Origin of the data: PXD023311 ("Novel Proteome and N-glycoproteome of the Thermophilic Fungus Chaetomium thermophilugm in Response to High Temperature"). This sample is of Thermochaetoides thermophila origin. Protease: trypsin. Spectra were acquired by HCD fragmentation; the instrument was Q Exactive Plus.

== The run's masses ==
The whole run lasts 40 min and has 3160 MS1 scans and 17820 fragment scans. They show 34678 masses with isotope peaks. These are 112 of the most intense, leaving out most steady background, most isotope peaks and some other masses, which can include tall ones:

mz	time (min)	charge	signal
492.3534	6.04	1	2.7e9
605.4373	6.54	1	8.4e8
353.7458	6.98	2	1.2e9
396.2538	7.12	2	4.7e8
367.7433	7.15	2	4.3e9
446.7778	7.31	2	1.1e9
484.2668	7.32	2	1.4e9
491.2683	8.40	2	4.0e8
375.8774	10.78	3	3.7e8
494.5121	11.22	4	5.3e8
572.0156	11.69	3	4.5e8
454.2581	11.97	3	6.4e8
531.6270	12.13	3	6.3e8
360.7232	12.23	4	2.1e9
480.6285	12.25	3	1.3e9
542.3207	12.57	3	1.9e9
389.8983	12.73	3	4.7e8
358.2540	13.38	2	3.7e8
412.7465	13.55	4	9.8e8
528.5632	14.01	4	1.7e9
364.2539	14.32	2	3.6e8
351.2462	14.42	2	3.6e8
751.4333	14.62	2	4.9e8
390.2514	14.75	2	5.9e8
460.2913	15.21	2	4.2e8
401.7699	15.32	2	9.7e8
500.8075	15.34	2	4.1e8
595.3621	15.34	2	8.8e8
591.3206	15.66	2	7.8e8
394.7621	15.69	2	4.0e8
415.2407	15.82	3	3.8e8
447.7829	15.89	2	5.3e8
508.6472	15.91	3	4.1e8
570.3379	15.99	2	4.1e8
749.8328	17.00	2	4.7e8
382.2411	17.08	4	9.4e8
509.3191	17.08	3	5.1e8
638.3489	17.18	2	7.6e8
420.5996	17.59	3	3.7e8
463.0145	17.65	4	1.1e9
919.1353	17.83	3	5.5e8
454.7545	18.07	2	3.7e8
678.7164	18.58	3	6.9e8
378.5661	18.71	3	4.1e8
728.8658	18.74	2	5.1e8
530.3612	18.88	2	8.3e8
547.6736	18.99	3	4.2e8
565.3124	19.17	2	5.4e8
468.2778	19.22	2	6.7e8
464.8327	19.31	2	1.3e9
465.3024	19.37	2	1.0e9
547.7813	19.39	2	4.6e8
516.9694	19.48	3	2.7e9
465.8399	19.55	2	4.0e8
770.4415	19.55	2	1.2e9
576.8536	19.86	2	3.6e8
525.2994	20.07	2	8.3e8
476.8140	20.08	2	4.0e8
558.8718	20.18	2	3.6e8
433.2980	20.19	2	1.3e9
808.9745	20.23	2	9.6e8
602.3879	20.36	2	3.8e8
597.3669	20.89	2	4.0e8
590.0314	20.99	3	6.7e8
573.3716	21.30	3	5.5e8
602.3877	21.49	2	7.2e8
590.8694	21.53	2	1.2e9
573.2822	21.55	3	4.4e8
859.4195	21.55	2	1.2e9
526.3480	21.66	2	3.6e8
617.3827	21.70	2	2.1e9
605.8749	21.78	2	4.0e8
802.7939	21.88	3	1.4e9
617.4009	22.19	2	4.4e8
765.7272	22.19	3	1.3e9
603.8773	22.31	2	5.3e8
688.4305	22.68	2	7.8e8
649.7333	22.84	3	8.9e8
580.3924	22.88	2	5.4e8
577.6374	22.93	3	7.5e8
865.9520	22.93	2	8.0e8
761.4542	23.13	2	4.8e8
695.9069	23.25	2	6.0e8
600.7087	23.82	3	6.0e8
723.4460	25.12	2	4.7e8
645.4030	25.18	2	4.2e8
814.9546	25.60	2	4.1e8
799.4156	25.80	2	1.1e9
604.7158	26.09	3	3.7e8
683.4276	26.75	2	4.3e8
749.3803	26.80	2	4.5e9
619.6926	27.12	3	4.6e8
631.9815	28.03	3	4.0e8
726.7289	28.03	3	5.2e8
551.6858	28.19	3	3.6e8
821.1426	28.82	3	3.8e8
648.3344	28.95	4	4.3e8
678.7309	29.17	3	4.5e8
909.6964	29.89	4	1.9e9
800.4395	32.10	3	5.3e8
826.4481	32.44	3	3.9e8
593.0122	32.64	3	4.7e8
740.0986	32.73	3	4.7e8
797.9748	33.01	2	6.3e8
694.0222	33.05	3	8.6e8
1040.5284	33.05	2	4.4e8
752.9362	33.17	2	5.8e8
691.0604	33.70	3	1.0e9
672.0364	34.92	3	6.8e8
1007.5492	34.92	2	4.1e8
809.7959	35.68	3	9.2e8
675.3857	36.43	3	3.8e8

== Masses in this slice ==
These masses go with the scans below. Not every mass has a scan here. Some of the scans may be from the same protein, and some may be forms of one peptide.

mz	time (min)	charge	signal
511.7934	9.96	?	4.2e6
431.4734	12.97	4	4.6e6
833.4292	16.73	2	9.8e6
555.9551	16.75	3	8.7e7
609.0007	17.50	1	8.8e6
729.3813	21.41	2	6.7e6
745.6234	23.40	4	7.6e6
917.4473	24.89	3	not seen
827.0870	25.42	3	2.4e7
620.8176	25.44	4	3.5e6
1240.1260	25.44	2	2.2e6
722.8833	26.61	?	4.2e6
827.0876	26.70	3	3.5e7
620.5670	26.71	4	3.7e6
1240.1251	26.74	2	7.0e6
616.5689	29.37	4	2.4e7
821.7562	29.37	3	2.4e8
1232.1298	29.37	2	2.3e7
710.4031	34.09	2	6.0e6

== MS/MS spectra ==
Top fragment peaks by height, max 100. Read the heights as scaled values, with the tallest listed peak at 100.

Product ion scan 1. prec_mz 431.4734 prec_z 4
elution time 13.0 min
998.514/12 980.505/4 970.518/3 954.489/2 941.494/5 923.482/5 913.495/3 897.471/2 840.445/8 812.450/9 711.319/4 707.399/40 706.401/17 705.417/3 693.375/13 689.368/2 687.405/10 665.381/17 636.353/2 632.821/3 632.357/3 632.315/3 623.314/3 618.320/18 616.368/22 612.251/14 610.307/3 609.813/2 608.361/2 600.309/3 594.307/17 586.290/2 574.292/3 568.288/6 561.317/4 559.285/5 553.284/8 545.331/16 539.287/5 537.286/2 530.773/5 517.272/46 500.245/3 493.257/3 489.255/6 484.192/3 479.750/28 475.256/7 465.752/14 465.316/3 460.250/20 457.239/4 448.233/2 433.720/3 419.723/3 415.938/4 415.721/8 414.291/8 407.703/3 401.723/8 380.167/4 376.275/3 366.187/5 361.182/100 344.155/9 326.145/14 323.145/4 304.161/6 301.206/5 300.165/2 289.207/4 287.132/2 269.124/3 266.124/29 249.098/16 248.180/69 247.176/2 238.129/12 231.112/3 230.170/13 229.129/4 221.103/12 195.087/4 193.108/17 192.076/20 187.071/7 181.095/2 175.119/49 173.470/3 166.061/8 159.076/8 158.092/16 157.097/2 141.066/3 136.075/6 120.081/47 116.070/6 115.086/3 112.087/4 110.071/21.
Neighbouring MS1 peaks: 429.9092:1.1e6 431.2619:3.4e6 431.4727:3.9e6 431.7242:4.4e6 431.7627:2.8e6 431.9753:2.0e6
Sequences that fit:
1) [+229.1629]-AH[+57.0215]GGYSVFTGVGER, 65%
From: ATP synthase subunit beta (CTHT_0006240, G0RYC9, Chaetomium thermophilum), if the peptide is right
Matched peaks: 175.12 y1 +R | 304.16 y2 +E | 361.18 y3 +G | 181.10 y3++ | 460.25 y4 +V | 517.27 y5 +G | 618.32 y6 +T | 586.29 y11++ | 301.21 b1 +[+229.1629]-A | 479.75 b7++ | 553.28 b8++ +F | 632.32 b10++ +TG | 158.09 y1-NH3 | 287.13 y2-NH3 | 344.16 y3-NH3 | 500.25 y5-NH3 | 600.31 y6-H2O | 623.31 b10-H2O++ | 110.07 imm. H | 112.09 imm. R-NH3 | 120.08 imm. F | 136.08 imm. Y | 230.17 tag ion | 632.82 b10++ M+1

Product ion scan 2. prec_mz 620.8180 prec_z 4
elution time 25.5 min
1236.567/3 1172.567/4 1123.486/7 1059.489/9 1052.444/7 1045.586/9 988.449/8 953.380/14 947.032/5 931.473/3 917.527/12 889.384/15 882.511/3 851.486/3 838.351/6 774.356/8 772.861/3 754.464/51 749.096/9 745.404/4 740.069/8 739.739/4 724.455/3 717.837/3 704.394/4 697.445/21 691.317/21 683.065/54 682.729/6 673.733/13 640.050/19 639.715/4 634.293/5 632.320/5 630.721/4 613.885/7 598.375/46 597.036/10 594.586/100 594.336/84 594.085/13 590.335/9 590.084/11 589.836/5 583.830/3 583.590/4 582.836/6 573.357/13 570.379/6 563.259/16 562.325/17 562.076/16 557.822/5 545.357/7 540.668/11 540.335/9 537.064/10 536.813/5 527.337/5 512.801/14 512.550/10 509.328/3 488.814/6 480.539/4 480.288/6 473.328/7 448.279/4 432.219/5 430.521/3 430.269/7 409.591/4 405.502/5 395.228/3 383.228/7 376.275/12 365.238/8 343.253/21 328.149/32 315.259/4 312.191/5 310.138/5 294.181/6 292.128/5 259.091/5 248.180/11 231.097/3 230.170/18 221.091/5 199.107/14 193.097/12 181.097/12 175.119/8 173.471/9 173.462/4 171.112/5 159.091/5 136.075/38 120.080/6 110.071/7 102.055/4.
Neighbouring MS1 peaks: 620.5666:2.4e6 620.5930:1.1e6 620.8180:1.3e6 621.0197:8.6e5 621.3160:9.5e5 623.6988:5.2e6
Sequences that fit:
1) [+229.1629]-IPSAVGYQPTLAVDM[+15.9949]GAMQER picked at isotope +1, 99%
From: ATP synthase subunit beta (CTHT_0006240, G0RYC9, Chaetomium thermophilum)
Matched peaks: 175.12 y1 +R | 432.22 y3 +QE | 563.26 y4 +M | 634.29 y5 +A | 691.32 y6 +G | 838.35 y7 +M[+15.9949] | 953.38 y8 +D | 1052.44 y9 +V | 1123.49 y10 +A | 1236.57 y11 +L | 717.84 y13++ +PT | 343.25 b1 +[+229.1629]-I | 527.34 b3 +PS | 598.38 b4 +A | 697.45 b5 +V | 754.46 b6 +G | 917.53 b7 +Y | 1045.59 b8 +Q | 774.36 y7-CH4SO | 889.38 y8-CH4SO | 988.45 y9-CH4SO | 1059.49 y10-CH4SO | 1172.57 y11-CH4SO | 772.86 y14-H2O++ | 509.33 b3-H2O | 315.26 a1 | 570.38 a4 | 294.18 internal-PTL-H2O | 312.19 internal-PTL | 383.23 internal-PTLA | 102.06 imm. E | 136.08 imm. Y | 230.17 tag ion

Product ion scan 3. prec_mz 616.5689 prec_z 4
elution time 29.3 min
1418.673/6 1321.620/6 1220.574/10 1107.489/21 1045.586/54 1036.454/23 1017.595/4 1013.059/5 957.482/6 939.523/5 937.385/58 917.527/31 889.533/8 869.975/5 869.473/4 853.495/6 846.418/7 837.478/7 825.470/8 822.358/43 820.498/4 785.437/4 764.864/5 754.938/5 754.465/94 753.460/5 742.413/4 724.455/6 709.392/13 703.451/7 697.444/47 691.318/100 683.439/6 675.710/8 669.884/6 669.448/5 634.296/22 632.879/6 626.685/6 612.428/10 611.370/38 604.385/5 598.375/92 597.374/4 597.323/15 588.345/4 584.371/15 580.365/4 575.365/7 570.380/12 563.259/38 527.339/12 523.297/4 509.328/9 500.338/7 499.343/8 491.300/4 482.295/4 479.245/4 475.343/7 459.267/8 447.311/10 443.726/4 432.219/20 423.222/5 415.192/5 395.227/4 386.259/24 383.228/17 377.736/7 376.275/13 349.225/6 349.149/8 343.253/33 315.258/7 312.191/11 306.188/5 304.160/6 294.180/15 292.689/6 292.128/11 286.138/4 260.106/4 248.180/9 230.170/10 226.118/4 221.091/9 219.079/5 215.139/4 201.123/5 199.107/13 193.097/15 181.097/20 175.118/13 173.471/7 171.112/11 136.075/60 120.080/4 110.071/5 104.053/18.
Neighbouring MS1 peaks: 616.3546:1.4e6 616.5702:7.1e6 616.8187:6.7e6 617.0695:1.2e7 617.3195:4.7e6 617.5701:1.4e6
Sequences that fit:
1) [+229.1629]-IPSAVGYQPTLAVDMGAMQER, 99%
From: ATP synthase subunit beta (CTHT_0006240, G0RYC9, Chaetomium thermophilum)
Matched peaks: 175.12 y1 +R | 304.16 y2 +E | 432.22 y3 +Q | 563.26 y4 +M | 634.30 y5 +A | 691.32 y6 +G | 822.36 y7 +M | 937.39 y8 +D | 1036.45 y9 +V | 1107.49 y10 +A | 1220.57 y11 +L | 1321.62 y12 +T | 1418.67 y13 +P | 343.25 b1 +[+229.1629]-I | 527.34 b3 +PS | 598.38 b4 +A | 697.44 b5 +V | 754.47 b6 +G | 917.53 b7 +Y | 1045.59 b8 +Q | 415.19 y3-NH3 | 764.86 y14-H2O++ | 509.33 b3-H2O | 580.37 b4-H2O | 315.26 a1 | 499.34 a3 | 570.38 a4 | 669.45 a5 | 889.53 a7 | 1017.60 a8 | 171.11 internal-AV | 181.10 internal-PT-H2O | 193.10 internal-GY-CO | 199.11 internal-PT | 215.14 internal-TL | 221.09 internal-GY | 226.12 internal-QP | 260.11 internal-MQ | 286.14 internal-AVD | 292.13 internal-YQ | 294.18 internal-PTL-H2O | 312.19 internal-PTL | 349.15 internal-GYQ | 383.23 internal-PTLA | 482.30 internal-PTLAV | 597.32 internal-PTLAVD | 104.05 imm. M | 136.08 imm. Y | 230.17 tag ion

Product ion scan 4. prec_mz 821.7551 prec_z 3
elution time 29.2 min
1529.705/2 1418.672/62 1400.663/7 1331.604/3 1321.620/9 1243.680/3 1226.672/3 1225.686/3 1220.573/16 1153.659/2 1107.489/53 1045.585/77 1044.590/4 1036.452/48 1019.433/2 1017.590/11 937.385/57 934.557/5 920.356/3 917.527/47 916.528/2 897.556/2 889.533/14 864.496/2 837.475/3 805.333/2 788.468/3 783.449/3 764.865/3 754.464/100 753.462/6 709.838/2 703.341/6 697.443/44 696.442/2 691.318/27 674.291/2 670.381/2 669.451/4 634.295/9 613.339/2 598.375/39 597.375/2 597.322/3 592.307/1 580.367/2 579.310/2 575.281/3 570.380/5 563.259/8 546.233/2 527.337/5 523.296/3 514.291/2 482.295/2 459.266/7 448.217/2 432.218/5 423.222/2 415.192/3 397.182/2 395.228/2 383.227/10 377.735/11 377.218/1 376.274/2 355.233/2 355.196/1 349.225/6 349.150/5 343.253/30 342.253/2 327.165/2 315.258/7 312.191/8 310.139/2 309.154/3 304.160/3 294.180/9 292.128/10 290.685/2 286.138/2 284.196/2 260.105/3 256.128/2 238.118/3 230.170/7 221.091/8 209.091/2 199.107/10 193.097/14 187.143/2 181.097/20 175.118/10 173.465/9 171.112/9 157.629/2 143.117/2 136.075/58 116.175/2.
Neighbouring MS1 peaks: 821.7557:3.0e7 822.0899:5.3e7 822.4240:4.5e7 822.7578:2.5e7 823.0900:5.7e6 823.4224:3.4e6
Same neutral mass as scan 3, at another charge and at about the same time. The peaks in common include scan 3's y5, y6, y8, y9, y10, y11, y12 and y13.
Sequences that fit:
1) [+229.1629]-IPSAVGYQPTLAVDMGAMQER, 99%
From: ATP synthase subunit beta (CTHT_0006240, G0RYC9, Chaetomium thermophilum)
Matched peaks: 175.12 y1 +R | 304.16 y2 +E | 432.22 y3 +Q | 563.26 y4 +M | 634.30 y5 +A | 691.32 y6 +G | 937.39 y8 +DM | 1036.45 y9 +V | 1107.49 y10 +A | 1220.57 y11 +L | 1321.62 y12 +T | 1418.67 y13 +P | 709.84 y13++ | 343.25 b1 +[+229.1629]-I | 527.34 b3 +PS | 598.38 b4 +A | 697.44 b5 +V | 754.46 b6 +G | 917.53 b7 +Y | 1045.59 b8 +Q | 1243.68 b10 +PT | 415.19 y3-NH3 | 546.23 y4-NH3 | 674.29 y6-NH3 | 805.33 y7-NH3 | 920.36 y8-NH3 | 1019.43 y9-NH3 | 1400.66 y13-H2O | 1529.71 y14-NH3 | 764.87 y14-H2O++ | 580.37 b4-H2O | 315.26 a1 | 570.38 a4 | 669.45 a5 | 889.53 a7 | 1017.59 a8 | 143.12 internal-AV-CO | 171.11 internal-AV | 181.10 internal-PT-H2O | 193.10 internal-GY-CO | 199.11 internal-PT | 221.09 internal-GY | 238.12 internal-PSA-H2O | 256.13 internal-PSA | 260.11 internal-MQ | 284.20 internal-LAV | 286.14 internal-AVD | 292.13 internal-YQ | 294.18 internal-PTL-H2O | 309.15 internal-QPT-H2O | 312.19 internal-PTL | 327.17 internal-QPT | 349.15 internal-GYQ | 355.20 internal-PSAV | 383.23 internal-PTLA | 448.22 internal-VGYQ | 482.30 internal-PTLAV | 575.28 internal-PSAVGY | 597.32 internal-PTLAVD | 136.08 imm. Y | 230.17 tag ion

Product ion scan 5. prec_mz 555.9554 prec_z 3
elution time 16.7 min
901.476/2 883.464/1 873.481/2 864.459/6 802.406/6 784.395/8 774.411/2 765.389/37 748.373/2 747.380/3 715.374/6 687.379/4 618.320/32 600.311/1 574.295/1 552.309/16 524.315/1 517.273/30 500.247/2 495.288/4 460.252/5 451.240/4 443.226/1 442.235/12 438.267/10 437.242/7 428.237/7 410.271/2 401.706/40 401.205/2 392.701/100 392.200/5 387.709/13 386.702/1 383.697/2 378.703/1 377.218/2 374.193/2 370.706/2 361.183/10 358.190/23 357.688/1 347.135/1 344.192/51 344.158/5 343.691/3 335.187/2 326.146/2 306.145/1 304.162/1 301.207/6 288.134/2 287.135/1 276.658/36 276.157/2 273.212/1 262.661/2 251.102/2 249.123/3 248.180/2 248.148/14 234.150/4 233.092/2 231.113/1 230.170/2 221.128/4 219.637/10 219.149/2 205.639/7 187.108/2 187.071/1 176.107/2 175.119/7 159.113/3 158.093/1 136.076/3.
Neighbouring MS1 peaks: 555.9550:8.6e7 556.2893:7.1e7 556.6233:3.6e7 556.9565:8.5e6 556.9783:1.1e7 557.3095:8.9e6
Sequences that fit:
1) [+229.1629]-AHGGYSVFTGVGER, 99%
From: ATP synthase subunit beta (CTHT_0006240, G0RYC9, Chaetomium thermophilum)
Matched peaks: 175.12 y1 +R | 304.16 y2 +E | 361.18 y3 +G | 460.25 y4 +V | 517.27 y5 +G | 618.32 y6 +T | 765.39 y7 +F | 864.46 y8 +V | 301.21 b1 +[+229.1629]-A | 438.27 b2 +H | 219.64 b2++ | 495.29 b3 +G | 248.15 b3++ | 552.31 b4 +G | 276.66 b4++ | 715.37 b5 +Y | 358.19 b5++ | 802.41 b6 +S | 401.71 b6++ | 901.48 b7 +V | 451.24 b7++ | 158.09 y1-NH3 | 287.14 y2-NH3 | 344.16 y3-NH3 | 443.23 y4-NH3 | 500.25 y5-NH3 | 600.31 y6-H2O | 747.38 y7-H2O | 374.19 y7-H2O++ | 784.40 b6-H2O | 392.70 b6-H2O++ | 883.46 b7-H2O | 273.21 a1 | 410.27 a2 | 524.32 a4 | 687.38 a5 | 774.41 a6 | 873.48 a7 | 159.11 internal-SV-CO | 187.07 internal-GE | 187.11 internal-SV | 221.13 internal-FT-CO | 231.11 internal-FT-H2O | 233.09 internal-YS-H2O | 249.12 internal-FT | 251.10 internal-YS | 288.13 internal-FTG-H2O | 306.15 internal-FTG | 136.08 imm. Y | 230.17 tag ion

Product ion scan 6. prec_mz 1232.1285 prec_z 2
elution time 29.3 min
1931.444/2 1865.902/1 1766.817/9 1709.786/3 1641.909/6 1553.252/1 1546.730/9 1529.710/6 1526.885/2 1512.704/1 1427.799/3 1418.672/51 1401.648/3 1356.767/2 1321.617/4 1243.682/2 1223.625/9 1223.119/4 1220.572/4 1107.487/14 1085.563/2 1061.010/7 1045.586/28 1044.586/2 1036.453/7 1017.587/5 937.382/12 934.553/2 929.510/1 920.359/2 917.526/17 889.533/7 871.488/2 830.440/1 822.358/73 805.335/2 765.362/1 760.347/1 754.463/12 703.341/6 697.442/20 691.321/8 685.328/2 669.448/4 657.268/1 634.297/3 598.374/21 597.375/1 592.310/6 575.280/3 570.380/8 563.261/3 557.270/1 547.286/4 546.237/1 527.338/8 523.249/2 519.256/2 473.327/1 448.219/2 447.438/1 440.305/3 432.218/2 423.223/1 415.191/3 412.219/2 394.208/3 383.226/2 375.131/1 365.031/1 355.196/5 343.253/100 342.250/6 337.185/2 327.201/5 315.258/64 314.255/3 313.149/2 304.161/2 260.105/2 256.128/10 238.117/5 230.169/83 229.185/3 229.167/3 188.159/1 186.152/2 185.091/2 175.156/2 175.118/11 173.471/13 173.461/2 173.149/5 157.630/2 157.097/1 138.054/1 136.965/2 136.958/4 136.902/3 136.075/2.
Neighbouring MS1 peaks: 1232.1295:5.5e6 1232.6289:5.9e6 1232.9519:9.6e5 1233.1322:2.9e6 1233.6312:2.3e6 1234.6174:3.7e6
The same neutral mass as scan 4, at another charge and at about the same time. Recurring here: that scan's y5, y6, y8, y9, y10, y11, y12 and y13.
Sequences that fit:
1) [+229.1629]-IPSAVGYQPTLAVDMGAMQER, 99%
From: ATP synthase subunit beta (CTHT_0006240, G0RYC9, Chaetomium thermophilum)
Matched peaks: 175.12 y1 +R | 304.16 y2 +E | 432.22 y3 +Q | 563.26 y4 +M | 634.30 y5 +A | 691.32 y6 +G | 822.36 y7 +M | 937.38 y8 +D | 1036.45 y9 +V | 1107.49 y10 +A | 1220.57 y11 +L | 1321.62 y12 +T | 1418.67 y13 +P | 1546.73 y14 +Q | 1709.79 y15 +Y | 1766.82 y16 +G | 1061.01 y20++ | 343.25 b1 +[+229.1629]-I | 440.31 b2 +P | 527.34 b3 +S | 598.37 b4 +A | 697.44 b5 +V | 754.46 b6 +G | 917.53 b7 +Y | 1045.59 b8 +Q | 1243.68 b10 +PT | 1356.77 b11 +L | 1427.80 b12 +A | 1526.89 b13 +V | 1641.91 b14 +D | 415.19 y3-NH3 | 546.24 y4-NH3 | 805.34 y7-NH3 | 920.36 y8-NH3 | 1401.65 y13-NH3 | 1529.71 y14-NH3 | 765.36 y14-NH3++ | 315.26 a1 | 570.38 a4 | 669.45 a5 | 889.53 a7 | 1017.59 a8 | 1223.12 precursor-H2O++ | 1223.63 precursor-NH3++ | 157.10 internal-VG | 185.09 internal-PS | 238.12 internal-PSA-H2O | 256.13 internal-PSA | 260.11 internal-MQ | 355.20 internal-PSAV | 375.13 internal-DMGA | 383.23 internal-PTLA | 412.22 internal-PSAVG | 448.22 internal-VGYQ | 575.28 internal-PSAVGY | 136.08 imm. Y | 230.17 tag ion

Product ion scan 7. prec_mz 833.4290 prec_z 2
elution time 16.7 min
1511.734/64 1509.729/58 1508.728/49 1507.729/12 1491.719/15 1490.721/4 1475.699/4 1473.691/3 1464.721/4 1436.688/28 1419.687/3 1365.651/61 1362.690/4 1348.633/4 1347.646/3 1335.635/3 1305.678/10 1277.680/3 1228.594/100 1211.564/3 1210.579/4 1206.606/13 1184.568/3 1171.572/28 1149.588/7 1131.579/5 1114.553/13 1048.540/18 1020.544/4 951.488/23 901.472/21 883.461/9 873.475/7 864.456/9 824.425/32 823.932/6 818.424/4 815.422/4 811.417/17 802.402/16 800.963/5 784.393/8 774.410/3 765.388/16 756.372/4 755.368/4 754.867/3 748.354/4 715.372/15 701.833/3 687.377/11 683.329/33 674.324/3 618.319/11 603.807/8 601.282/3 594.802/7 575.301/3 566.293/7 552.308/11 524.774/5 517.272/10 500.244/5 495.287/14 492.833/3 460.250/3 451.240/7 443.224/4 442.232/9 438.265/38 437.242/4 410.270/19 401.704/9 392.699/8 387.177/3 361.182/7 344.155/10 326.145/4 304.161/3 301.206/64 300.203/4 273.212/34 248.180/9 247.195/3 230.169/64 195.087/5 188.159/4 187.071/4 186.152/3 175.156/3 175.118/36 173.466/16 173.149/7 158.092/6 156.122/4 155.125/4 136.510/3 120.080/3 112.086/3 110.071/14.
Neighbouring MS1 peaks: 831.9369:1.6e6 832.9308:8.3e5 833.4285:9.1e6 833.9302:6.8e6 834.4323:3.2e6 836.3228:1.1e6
Same neutral mass as scan 5, in a different charge state and at about the same time. Recurring here: scan 5's y1, y2, y3, y4, y5, y6, y7 and y8.
Sequences that fit:
1) [+229.1629]-AHGGYSVFTGVGER, 99%
From: ATP synthase subunit beta (CTHT_0006240, G0RYC9, Chaetomium thermophilum)
Matched peaks: 175.12 y1 +R | 304.16 y2 +E | 361.18 y3 +G | 460.25 y4 +V | 517.27 y5 +G | 618.32 y6 +T | 765.39 y7 +F | 864.46 y8 +V | 951.49 y9 +S | 1114.55 y10 +Y | 1171.57 y11 +G | 1228.59 y12 +G | 1365.65 y13 +H | 683.33 y13++ | 301.21 b1 +[+229.1629]-A | 438.27 b2 +H | 495.29 b3 +G | 552.31 b4 +G | 715.37 b5 +Y | 802.40 b6 +S | 901.47 b7 +V | 451.24 b7++ | 1048.54 b8 +F | 524.77 b8++ | 1149.59 b9 +T | 575.30 b9++ | 1206.61 b10 +G | 603.81 b10++ | 1305.68 b11 +V | 1362.69 b12 +G | 158.09 y1-NH3 | 344.16 y3-NH3 | 443.22 y4-NH3 | 500.24 y5-NH3 | 748.35 y7-NH3 | 1210.58 y12-H2O | 1211.56 y12-NH3 | 1347.65 y13-H2O | 1348.63 y13-NH3 | 674.32 y13-H2O++ | 784.39 b6-H2O | 883.46 b7-H2O | 1131.58 b9-H2O | 566.29 b9-H2O++ | 594.80 b10-H2O++ | 273.21 a1 | 410.27 a2 | 687.38 a5 | 774.41 a6 | 873.48 a7 | 1020.54 a8 | 1277.68 a11 | 824.43 precursor-H2O++ | 187.07 internal-GE | 195.09 internal-HG | 110.07 imm. H | 112.09 imm. R-NH3 | 120.08 imm. F | 230.17 tag ion

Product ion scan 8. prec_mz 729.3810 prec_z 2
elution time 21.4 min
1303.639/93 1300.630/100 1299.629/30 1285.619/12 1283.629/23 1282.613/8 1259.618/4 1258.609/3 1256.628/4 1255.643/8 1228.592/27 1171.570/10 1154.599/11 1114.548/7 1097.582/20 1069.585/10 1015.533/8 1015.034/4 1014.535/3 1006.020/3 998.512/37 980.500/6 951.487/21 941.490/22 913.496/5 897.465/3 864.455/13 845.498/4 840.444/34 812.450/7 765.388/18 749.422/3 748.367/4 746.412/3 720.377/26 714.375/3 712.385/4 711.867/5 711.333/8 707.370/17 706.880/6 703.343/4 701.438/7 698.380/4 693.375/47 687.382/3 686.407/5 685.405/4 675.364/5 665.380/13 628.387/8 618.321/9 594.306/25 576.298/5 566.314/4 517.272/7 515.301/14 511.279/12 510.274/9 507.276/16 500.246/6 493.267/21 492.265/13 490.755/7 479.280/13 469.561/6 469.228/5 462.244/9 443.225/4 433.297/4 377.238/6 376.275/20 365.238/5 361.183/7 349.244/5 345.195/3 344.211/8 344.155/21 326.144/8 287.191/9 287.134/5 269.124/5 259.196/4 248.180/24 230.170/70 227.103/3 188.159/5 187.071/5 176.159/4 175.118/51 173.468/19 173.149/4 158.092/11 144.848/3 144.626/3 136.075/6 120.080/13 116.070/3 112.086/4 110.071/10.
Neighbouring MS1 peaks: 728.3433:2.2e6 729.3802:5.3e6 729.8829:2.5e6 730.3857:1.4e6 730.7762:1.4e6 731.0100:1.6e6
Against scan 7, the neutral mass is about 208.10 Da lighter. Shared peaks include scan 7's y3, y5, y6, y7, y8, y9, y10 and y11. Moved by the same mass: scan 7's b3 to 287.19 (b1 here), b4 to 344.21 (b2 here), b5 to 507.28 (b3 here), b6 to 594.31 (b4 here), b7 to 693.38 (b5 here).
Sequences that fit:
1) [+229.1629]-GGYSVFTGVGER, 99%
From: ATP synthase subunit beta (CTHT_0006240, G0RYC9, Chaetomium thermophilum)
Matched peaks: 175.12 y1 +R | 361.18 y3 +GE | 517.27 y5 +GV | 618.32 y6 +T | 765.39 y7 +F | 864.46 y8 +V | 951.49 y9 +S | 1114.55 y10 +Y | 1171.57 y11 +G | 287.19 b1 +[+229.1629]-G | 344.21 b2 +G | 507.28 b3 +Y | 594.31 b4 +S | 693.38 b5 +V | 840.44 b6 +F | 941.49 b7 +T | 998.51 b8 +G | 1097.58 b9 +V | 1154.60 b10 +G | 158.09 y1-NH3 | 287.13 y2-NH3 | 344.16 y3-NH3 | 443.23 y4-NH3 | 500.25 y5-NH3 | 748.37 y7-NH3 | 576.30 b4-H2O | 675.36 b5-H2O | 980.50 b8-H2O | 259.20 a1 | 479.28 a3 | 566.31 a4 | 665.38 a5 | 812.45 a6 | 913.50 a7 | 1069.59 a9 | 720.38 precursor-H2O++ | 187.07 internal-GE | 112.09 imm. R-NH3 | 120.08 imm. F | 136.08 imm. Y | 230.17 tag ion

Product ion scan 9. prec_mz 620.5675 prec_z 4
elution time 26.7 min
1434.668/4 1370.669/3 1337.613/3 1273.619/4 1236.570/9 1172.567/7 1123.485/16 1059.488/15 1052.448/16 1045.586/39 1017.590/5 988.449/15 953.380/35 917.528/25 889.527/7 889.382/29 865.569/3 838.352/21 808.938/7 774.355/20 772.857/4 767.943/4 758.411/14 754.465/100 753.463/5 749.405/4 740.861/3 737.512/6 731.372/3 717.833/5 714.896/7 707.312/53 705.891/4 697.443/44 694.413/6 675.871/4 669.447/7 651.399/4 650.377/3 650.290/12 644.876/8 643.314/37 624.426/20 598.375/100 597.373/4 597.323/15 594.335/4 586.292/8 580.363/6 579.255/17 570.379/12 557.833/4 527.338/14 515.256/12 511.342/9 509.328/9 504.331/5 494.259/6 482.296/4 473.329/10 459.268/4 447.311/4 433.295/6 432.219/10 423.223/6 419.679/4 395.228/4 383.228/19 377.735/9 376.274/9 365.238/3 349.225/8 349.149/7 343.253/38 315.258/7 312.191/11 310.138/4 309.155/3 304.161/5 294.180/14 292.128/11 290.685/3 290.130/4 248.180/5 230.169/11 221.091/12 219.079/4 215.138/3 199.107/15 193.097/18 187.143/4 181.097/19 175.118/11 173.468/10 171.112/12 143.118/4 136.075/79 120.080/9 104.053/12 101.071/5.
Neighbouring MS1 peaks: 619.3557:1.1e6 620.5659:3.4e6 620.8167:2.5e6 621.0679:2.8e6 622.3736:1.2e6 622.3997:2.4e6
Relative to scan 3, this peptide measures about 15.99 Da heavier. Shared peaks include scan 3's b4, b5, b6, b7, b8, y1, y2 and y3. Shifted by that mass: that scan's y4 to 579.26, y5 to 650.29, y6 to 707.31, y7 to 838.35, y8 to 953.38.
Sequences that fit:
1) [+229.1629]-IPSAVGYQPTLAVDMGAM[+15.9949]QER, 99%
From: ATP synthase subunit beta (CTHT_0006240, G0RYC9, Chaetomium thermophilum)
Matched peaks: 175.12 y1 +R | 304.16 y2 +E | 432.22 y3 +Q | 579.26 y4 +M[+15.9949] | 290.13 y4++ | 650.29 y5 +A | 707.31 y6 +G | 838.35 y7 +M | 419.68 y7++ | 953.38 y8 +D | 1052.45 y9 +V | 1123.49 y10 +A | 1236.57 y11 +L | 1337.61 y12 +T | 1434.67 y13 +P | 717.83 y13++ | 343.25 b1 +[+229.1629]-I | 527.34 b3 +PS | 598.38 b4 +A | 697.44 b5 +V | 754.47 b6 +G | 917.53 b7 +Y | 1045.59 b8 +Q | 515.26 y4-CH4SO | 586.29 y5-CH4SO | 643.31 y6-CH4SO | 774.36 y7-CH4SO | 889.38 y8-CH4SO | 988.45 y9-CH4SO | 1059.49 y10-CH4SO | 1172.57 y11-CH4SO | 1273.62 y12-CH4SO | 1370.67 y13-CH4SO | 772.86 y14-H2O++ | 509.33 b3-H2O | 580.36 b4-H2O | 315.26 a1 | 570.38 a4 | 669.45 a5 | 889.53 a7 | 1017.59 a8 | 143.12 internal-AV-CO | 171.11 internal-AV | 181.10 internal-PT-H2O | 187.14 internal-TL-CO | 193.10 internal-GY-CO | 199.11 internal-PT | 215.14 internal-TL | 219.08 internal-AM[+15.9949] | 221.09 internal-GY | 292.13 internal-YQ | 294.18 internal-PTL-H2O | 312.19 internal-PTL | 349.15 internal-GYQ | 383.23 internal-PTLA | 482.30 internal-PTLAV | 597.32 internal-PTLAVD | 101.07 imm. Q | 104.05 imm. M | 136.08 imm. Y | 230.17 tag ion

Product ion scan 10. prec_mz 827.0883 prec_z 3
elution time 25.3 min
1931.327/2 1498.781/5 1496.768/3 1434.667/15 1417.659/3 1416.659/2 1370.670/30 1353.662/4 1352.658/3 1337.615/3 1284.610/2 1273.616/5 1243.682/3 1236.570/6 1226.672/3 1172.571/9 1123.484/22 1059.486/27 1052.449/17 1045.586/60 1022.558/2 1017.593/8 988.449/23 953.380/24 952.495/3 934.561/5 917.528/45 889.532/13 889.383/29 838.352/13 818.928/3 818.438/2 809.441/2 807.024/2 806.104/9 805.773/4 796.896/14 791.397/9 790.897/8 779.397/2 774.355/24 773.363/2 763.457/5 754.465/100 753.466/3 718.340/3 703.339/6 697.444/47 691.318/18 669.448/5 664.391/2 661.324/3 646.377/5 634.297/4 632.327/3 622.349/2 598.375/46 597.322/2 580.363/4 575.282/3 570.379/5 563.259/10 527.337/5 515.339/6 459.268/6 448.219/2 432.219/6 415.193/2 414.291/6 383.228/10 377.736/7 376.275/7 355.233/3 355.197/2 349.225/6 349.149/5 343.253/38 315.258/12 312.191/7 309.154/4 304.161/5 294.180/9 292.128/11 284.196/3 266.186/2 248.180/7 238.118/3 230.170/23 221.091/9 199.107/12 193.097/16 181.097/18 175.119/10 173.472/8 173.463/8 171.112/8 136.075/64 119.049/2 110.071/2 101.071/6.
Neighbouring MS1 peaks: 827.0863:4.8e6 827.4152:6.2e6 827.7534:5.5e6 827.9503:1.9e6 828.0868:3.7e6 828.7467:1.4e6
Same neutral mass as scan 9, at another charge. A modification may sit on another residue here, which would move the fragments between the two sites. Recurring here: scan 9's y3, y7, y8, y9, y10, y11, y12 and y13.
Sequences that fit:
1) [+229.1629]-IPSAVGYQPTLAVDM[+15.9949]GAMQER, 99%
From: ATP synthase subunit beta (CTHT_0006240, G0RYC9, Chaetomium thermophilum)
Matched peaks: 175.12 y1 +R | 304.16 y2 +E | 432.22 y3 +Q | 563.26 y4 +M | 634.30 y5 +A | 691.32 y6 +G | 838.35 y7 +M[+15.9949] | 953.38 y8 +D | 1052.45 y9 +V | 1123.48 y10 +A | 1236.57 y11 +L | 1337.62 y12 +T | 1434.67 y13 +P | 343.25 b1 +[+229.1629]-I | 527.34 b3 +PS | 598.38 b4 +A | 697.44 b5 +V | 754.47 b6 +G | 917.53 b7 +Y | 1045.59 b8 +Q | 1243.68 b10 +PT | 415.19 y3-NH3 | 774.36 y7-CH4SO | 889.38 y8-CH4SO | 988.45 y9-CH4SO | 1059.49 y10-CH4SO | 1172.57 y11-CH4SO | 1273.62 y12-CH4SO | 1370.67 y13-CH4SO | 1416.66 y13-H2O | 580.36 b4-H2O | 315.26 a1 | 570.38 a4 | 669.45 a5 | 889.53 a7 | 1017.59 a8 | 171.11 internal-AV | 181.10 internal-PT-H2O | 193.10 internal-GY-CO | 199.11 internal-PT | 221.09 internal-GY | 284.20 internal-LAV | 292.13 internal-YQ | 294.18 internal-PTL-H2O | 312.19 internal-PTL | 349.15 internal-GYQ | 355.20 internal-PSAV | 383.23 internal-PTLA | 448.22 internal-VGYQ | 575.28 internal-PSAVGY | 597.32 internal-PTLAVD | 101.07 imm. Q | 136.08 imm. Y | 230.17 tag ion | 1417.66 y13-H2O M+1

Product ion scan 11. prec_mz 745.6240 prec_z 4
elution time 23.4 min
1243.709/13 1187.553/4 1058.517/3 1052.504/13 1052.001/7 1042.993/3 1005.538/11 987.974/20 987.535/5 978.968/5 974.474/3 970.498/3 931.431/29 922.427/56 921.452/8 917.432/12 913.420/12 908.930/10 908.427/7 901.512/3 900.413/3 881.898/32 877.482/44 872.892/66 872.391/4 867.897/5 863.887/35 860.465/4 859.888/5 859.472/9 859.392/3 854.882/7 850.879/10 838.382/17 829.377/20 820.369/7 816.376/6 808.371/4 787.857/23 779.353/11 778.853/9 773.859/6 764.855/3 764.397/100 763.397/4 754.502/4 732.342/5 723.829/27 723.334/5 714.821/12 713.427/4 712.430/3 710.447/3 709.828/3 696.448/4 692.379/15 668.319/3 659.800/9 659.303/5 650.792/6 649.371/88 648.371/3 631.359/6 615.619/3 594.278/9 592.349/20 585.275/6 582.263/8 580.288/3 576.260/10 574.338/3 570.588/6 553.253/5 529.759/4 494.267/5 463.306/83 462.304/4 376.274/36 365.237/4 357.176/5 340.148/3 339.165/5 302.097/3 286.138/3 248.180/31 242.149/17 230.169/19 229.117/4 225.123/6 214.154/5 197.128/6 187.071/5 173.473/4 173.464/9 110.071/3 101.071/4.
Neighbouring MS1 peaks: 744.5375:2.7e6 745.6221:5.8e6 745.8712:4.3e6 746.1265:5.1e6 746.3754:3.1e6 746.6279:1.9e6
Sequences that fit:
1) [+229.1629]-EGNDLYHEMQQTSVIQLDGESK[+229.1629], 98%
From: ATP synthase subunit beta (CTHT_0006240, G0RYC9, Chaetomium thermophilum)
Matched peaks: 376.27 y1 +K[+229.1629] | 463.31 y2 +S | 592.35 y3 +E | 649.37 y4 +G | 764.40 y5 +D | 877.48 y6 +L | 1005.54 y7 +Q | 921.45 b6 | 1058.52 b7 +H | 529.76 b7++ | 1187.55 b8 +E | 594.28 b8++ | 659.80 b9++ +M | 723.83 b10++ +Q | 787.86 b11++ +Q | 838.38 b12++ +T | 881.90 b13++ +S | 931.43 b14++ +V | 987.97 b15++ +I | 1052.00 b16++ +Q | 574.34 y3-H2O | 631.36 y4-H2O | 859.47 y6-H2O | 987.54 y7-H2O | 494.27 y7-H2O++ | 585.28 b8-H2O++ | 650.79 b9-H2O++ | 714.82 b10-H2O++ | 778.85 b11-H2O++ | 829.38 b12-H2O++ | 872.89 b13-H2O++ | 922.43 b14-H2O++ | 978.97 b15-H2O++ | 1042.99 b16-H2O++ | 187.07 internal-GE | 214.15 internal-IQ-CO | 229.12 internal-DL | 242.15 internal-IQ | 286.14 internal-LDG | 302.10 internal-DGE | 357.18 internal-QLD | 101.07 imm. Q | 110.07 imm. H | 230.17 tag ion | 779.35 b11-H2O++ M+1 | 1052.50 b16++ M+1

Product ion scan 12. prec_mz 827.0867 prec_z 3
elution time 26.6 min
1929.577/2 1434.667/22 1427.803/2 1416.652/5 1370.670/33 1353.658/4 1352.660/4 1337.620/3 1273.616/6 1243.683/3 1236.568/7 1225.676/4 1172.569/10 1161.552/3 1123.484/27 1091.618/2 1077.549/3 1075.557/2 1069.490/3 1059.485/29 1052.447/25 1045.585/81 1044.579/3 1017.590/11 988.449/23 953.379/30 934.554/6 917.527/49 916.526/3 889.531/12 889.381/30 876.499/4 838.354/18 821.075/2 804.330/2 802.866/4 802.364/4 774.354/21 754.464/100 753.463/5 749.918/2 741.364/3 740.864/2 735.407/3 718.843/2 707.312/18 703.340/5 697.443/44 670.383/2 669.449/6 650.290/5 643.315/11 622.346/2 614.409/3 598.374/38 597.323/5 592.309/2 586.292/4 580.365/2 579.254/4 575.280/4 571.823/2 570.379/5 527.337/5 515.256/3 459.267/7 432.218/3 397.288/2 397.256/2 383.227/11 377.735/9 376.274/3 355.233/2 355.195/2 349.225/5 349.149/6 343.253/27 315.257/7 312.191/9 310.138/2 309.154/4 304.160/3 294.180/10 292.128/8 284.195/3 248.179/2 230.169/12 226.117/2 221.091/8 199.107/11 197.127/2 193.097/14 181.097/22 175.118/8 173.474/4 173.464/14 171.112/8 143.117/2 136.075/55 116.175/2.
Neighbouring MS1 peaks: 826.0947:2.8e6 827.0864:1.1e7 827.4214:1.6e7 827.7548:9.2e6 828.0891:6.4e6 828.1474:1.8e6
The same neutral mass as scan 9, in a different charge state and at about the same time. The peaks in common include scan 9's y6, y7, y8, y9, y10, y11, y12 and y13.
Sequences that fit:
1) [+229.1629]-IPSAVGYQPTLAVDMGAM[+15.9949]QER, 99%
From: ATP synthase subunit beta (CTHT_0006240, G0RYC9, Chaetomium thermophilum)
Matched peaks: 175.12 y1 +R | 304.16 y2 +E | 432.22 y3 +Q | 579.25 y4 +M[+15.9949] | 650.29 y5 +A | 707.31 y6 +G | 838.35 y7 +M | 953.38 y8 +D | 1052.45 y9 +V | 1123.48 y10 +A | 1236.57 y11 +L | 1337.62 y12 +T | 1434.67 y13 +P | 343.25 b1 +[+229.1629]-I | 527.34 b3 +PS | 598.37 b4 +A | 697.44 b5 +V | 754.46 b6 +G | 917.53 b7 +Y | 1045.59 b8 +Q | 1243.68 b10 +PT | 1427.80 b12 +LA | 515.26 y4-CH4SO | 586.29 y5-CH4SO | 643.32 y6-CH4SO | 774.35 y7-CH4SO | 889.38 y8-CH4SO | 988.45 y9-CH4SO | 1059.49 y10-CH4SO | 1172.57 y11-CH4SO | 1273.62 y12-CH4SO | 1370.67 y13-CH4SO | 1416.65 y13-H2O | 580.37 b4-H2O | 1225.68 b10-H2O | 315.26 a1 | 570.38 a4 | 669.45 a5 | 889.53 a7 | 1017.59 a8 | 821.08 precursor-H2O+++ | 143.12 internal-AV-CO | 171.11 internal-AV | 181.10 internal-PT-H2O | 193.10 internal-GY-CO | 199.11 internal-PT | 221.09 internal-GY | 226.12 internal-QP | 284.20 internal-LAV | 292.13 internal-YQ | 294.18 internal-PTL-H2O | 312.19 internal-PTL | 349.15 internal-GYQ | 355.20 internal-PSAV | 383.23 internal-PTLA | 575.28 internal-PSAVGY | 597.32 internal-PTLAVD | 136.08 imm. Y | 230.17 tag ion

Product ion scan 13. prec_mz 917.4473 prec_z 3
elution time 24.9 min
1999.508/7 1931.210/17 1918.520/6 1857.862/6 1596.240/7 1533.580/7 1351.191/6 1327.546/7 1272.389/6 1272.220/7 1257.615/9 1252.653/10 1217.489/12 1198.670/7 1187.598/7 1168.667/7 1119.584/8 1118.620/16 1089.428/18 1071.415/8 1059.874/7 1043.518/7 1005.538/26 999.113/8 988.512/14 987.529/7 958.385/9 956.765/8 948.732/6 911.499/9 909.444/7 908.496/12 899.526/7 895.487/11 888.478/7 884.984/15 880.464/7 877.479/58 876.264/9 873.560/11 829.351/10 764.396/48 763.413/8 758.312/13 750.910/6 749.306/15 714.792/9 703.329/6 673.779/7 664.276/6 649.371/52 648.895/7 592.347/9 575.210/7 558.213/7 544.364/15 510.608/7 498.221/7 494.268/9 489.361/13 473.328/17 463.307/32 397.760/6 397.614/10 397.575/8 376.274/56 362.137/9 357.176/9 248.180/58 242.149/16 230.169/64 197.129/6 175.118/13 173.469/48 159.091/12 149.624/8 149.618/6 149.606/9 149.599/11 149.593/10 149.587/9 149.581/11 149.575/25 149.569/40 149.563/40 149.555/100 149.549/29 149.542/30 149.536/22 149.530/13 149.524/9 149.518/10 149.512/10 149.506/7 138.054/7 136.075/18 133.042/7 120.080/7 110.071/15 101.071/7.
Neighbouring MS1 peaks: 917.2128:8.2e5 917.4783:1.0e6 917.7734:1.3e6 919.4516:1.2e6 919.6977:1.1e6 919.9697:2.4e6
Against scan 11, this peptide measures about 229.15 Da lighter. Shared peaks include scan 11's y1, y2, y3, y4, y5, y6 and y7. Shifted by that mass: scan 11's b7 to 829.35, b8 to 958.39.
Sequences that fit:
1) EGNDLYHEMQQTSVIQLDGESK[+229.1629], 90%
From: ATP synthase subunit beta (CTHT_0006240, G0RYC9, Chaetomium thermophilum)
Matched peaks: 376.27 y1 +K[+229.1629] | 463.31 y2 +S | 592.35 y3 +E | 649.37 y4 +G | 764.40 y5 +D | 877.48 y6 +L | 1005.54 y7 +Q | 1118.62 y8 +I | 829.35 b7 | 958.39 b8 +E | 1089.43 b9 +M | 1217.49 b10 +Q | 987.53 y7-H2O | 988.51 y7-NH3 | 494.27 y7-H2O++ | 1071.42 b9-H2O | 1327.55 b11-H2O | 664.28 b11-H2O++ | 714.79 b12-H2O++ | 758.31 b13-H2O++ | 357.18 internal-QLD | 101.07 imm. Q | 110.07 imm. H | 136.08 imm. Y | 230.17 tag ion

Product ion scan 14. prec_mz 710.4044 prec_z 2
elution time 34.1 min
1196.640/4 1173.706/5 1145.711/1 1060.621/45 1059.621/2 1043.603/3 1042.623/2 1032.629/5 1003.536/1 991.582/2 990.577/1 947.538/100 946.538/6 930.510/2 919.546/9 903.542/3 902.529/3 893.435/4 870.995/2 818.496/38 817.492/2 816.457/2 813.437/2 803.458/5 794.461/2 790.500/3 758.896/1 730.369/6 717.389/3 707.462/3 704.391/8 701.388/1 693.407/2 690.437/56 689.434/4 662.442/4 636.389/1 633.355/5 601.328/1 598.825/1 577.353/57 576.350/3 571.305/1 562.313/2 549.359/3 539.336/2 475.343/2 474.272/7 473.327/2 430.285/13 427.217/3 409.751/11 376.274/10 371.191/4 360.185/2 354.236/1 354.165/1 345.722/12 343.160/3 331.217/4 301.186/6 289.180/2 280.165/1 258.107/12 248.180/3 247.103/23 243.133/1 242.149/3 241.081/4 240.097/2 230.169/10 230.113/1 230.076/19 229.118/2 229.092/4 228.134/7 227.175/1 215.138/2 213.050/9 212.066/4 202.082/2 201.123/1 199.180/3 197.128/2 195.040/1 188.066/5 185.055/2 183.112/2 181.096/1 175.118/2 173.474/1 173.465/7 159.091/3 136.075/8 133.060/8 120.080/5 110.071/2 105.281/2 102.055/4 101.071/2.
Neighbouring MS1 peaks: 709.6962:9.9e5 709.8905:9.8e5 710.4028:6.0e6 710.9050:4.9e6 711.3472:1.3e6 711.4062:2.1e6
Sequences that fit:
1) [+229.1629]-TVFIQELINN, 99%
From: ATP synthase subunit beta (CTHT_0006240, G0RYC9, Chaetomium thermophilum)
Matched peaks: 133.06 y1 +N | 247.10 y2 +N | 360.19 y3 +I | 730.37 y6 +QEL | 331.22 b1 +[+229.1629]-T | 430.29 b2 +V | 577.35 b3 +F | 690.44 b4 +I | 818.50 b5 +Q | 947.54 b6 +E | 1060.62 b7 +L | 1173.71 b8 +I | 229.09 y2-H2O | 230.08 y2-NH3 | 343.16 y3-NH3 | 930.51 b6-NH3 | 1043.60 b7-NH3 | 549.36 a3 | 662.44 a4 | 790.50 a5 | 919.55 a6 | 1032.63 a7 | 1145.71 a8 | 199.18 internal-LI-CO | 215.14 internal-EL-CO | 227.18 internal-LI | 228.13 internal-IN | 230.11 internal-QE-CO | 240.10 internal-QE-H2O | 242.15 internal-IQ | 243.13 internal-EL | 258.11 internal-QE | 371.19 internal-IQE | 101.07 imm. Q | 102.06 imm. E | 120.08 imm. F | 230.17 tag ion

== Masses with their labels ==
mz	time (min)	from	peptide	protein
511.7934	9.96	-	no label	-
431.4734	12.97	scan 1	[+229.1629]-AH[+57.0215]GGYSVFTGVGER (uncertain)	ATP synthase subunit beta (G0RYC9), if the peptide is right
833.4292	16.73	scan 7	[+229.1629]-AHGGYSVFTGVGER	ATP synthase subunit beta (G0RYC9)
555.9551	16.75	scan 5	[+229.1629]-AHGGYSVFTGVGER	ATP synthase subunit beta (G0RYC9)
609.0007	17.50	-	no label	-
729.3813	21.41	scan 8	[+229.1629]-GGYSVFTGVGER	ATP synthase subunit beta (G0RYC9)
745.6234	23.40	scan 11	[+229.1629]-EGNDLYHEMQQTSVIQLDGESK[+229.1629]	ATP synthase subunit beta (G0RYC9)
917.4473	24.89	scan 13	EGNDLYHEMQQTSVIQLDGESK[+229.1629]	ATP synthase subunit beta (G0RYC9)
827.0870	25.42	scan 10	[+229.1629]-IPSAVGYQPTLAVDM[+15.9949]GAMQER	ATP synthase subunit beta (G0RYC9)
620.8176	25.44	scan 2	[+229.1629]-IPSAVGYQPTLAVDM[+15.9949]GAMQER picked at isotope +1	ATP synthase subunit beta (G0RYC9)
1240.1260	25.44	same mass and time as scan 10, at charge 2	[+229.1629]-IPSAVGYQPTLAVDM[+15.9949]GAMQER	ATP synthase subunit beta (G0RYC9)
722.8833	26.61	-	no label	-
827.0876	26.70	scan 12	[+229.1629]-IPSAVGYQPTLAVDMGAM[+15.9949]QER	ATP synthase subunit beta (G0RYC9)
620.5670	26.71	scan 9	[+229.1629]-IPSAVGYQPTLAVDMGAM[+15.9949]QER	ATP synthase subunit beta (G0RYC9)
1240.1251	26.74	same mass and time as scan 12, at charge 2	[+229.1629]-IPSAVGYQPTLAVDMGAM[+15.9949]QER	ATP synthase subunit beta (G0RYC9)
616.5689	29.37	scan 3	[+229.1629]-IPSAVGYQPTLAVDMGAMQER	ATP synthase subunit beta (G0RYC9)
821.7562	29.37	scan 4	[+229.1629]-IPSAVGYQPTLAVDMGAMQER	ATP synthase subunit beta (G0RYC9)
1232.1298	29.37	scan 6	[+229.1629]-IPSAVGYQPTLAVDMGAMQER	ATP synthase subunit beta (G0RYC9)
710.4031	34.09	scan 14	[+229.1629]-TVFIQELINN	ATP synthase subunit beta (G0RYC9)

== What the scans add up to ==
- Scans 2, 3, 4, 5, 6, 7, 8, 9, 10, 11, 12, 13 and 14: 5 peptides of ATP synthase subunit beta (CTHT_0006240, G0RYC9, Chaetomium thermophilum). These scans cover residues 206-215, 219-232, 235-256 and 317-337 of its 524 residues. Scan 1 may belong here too.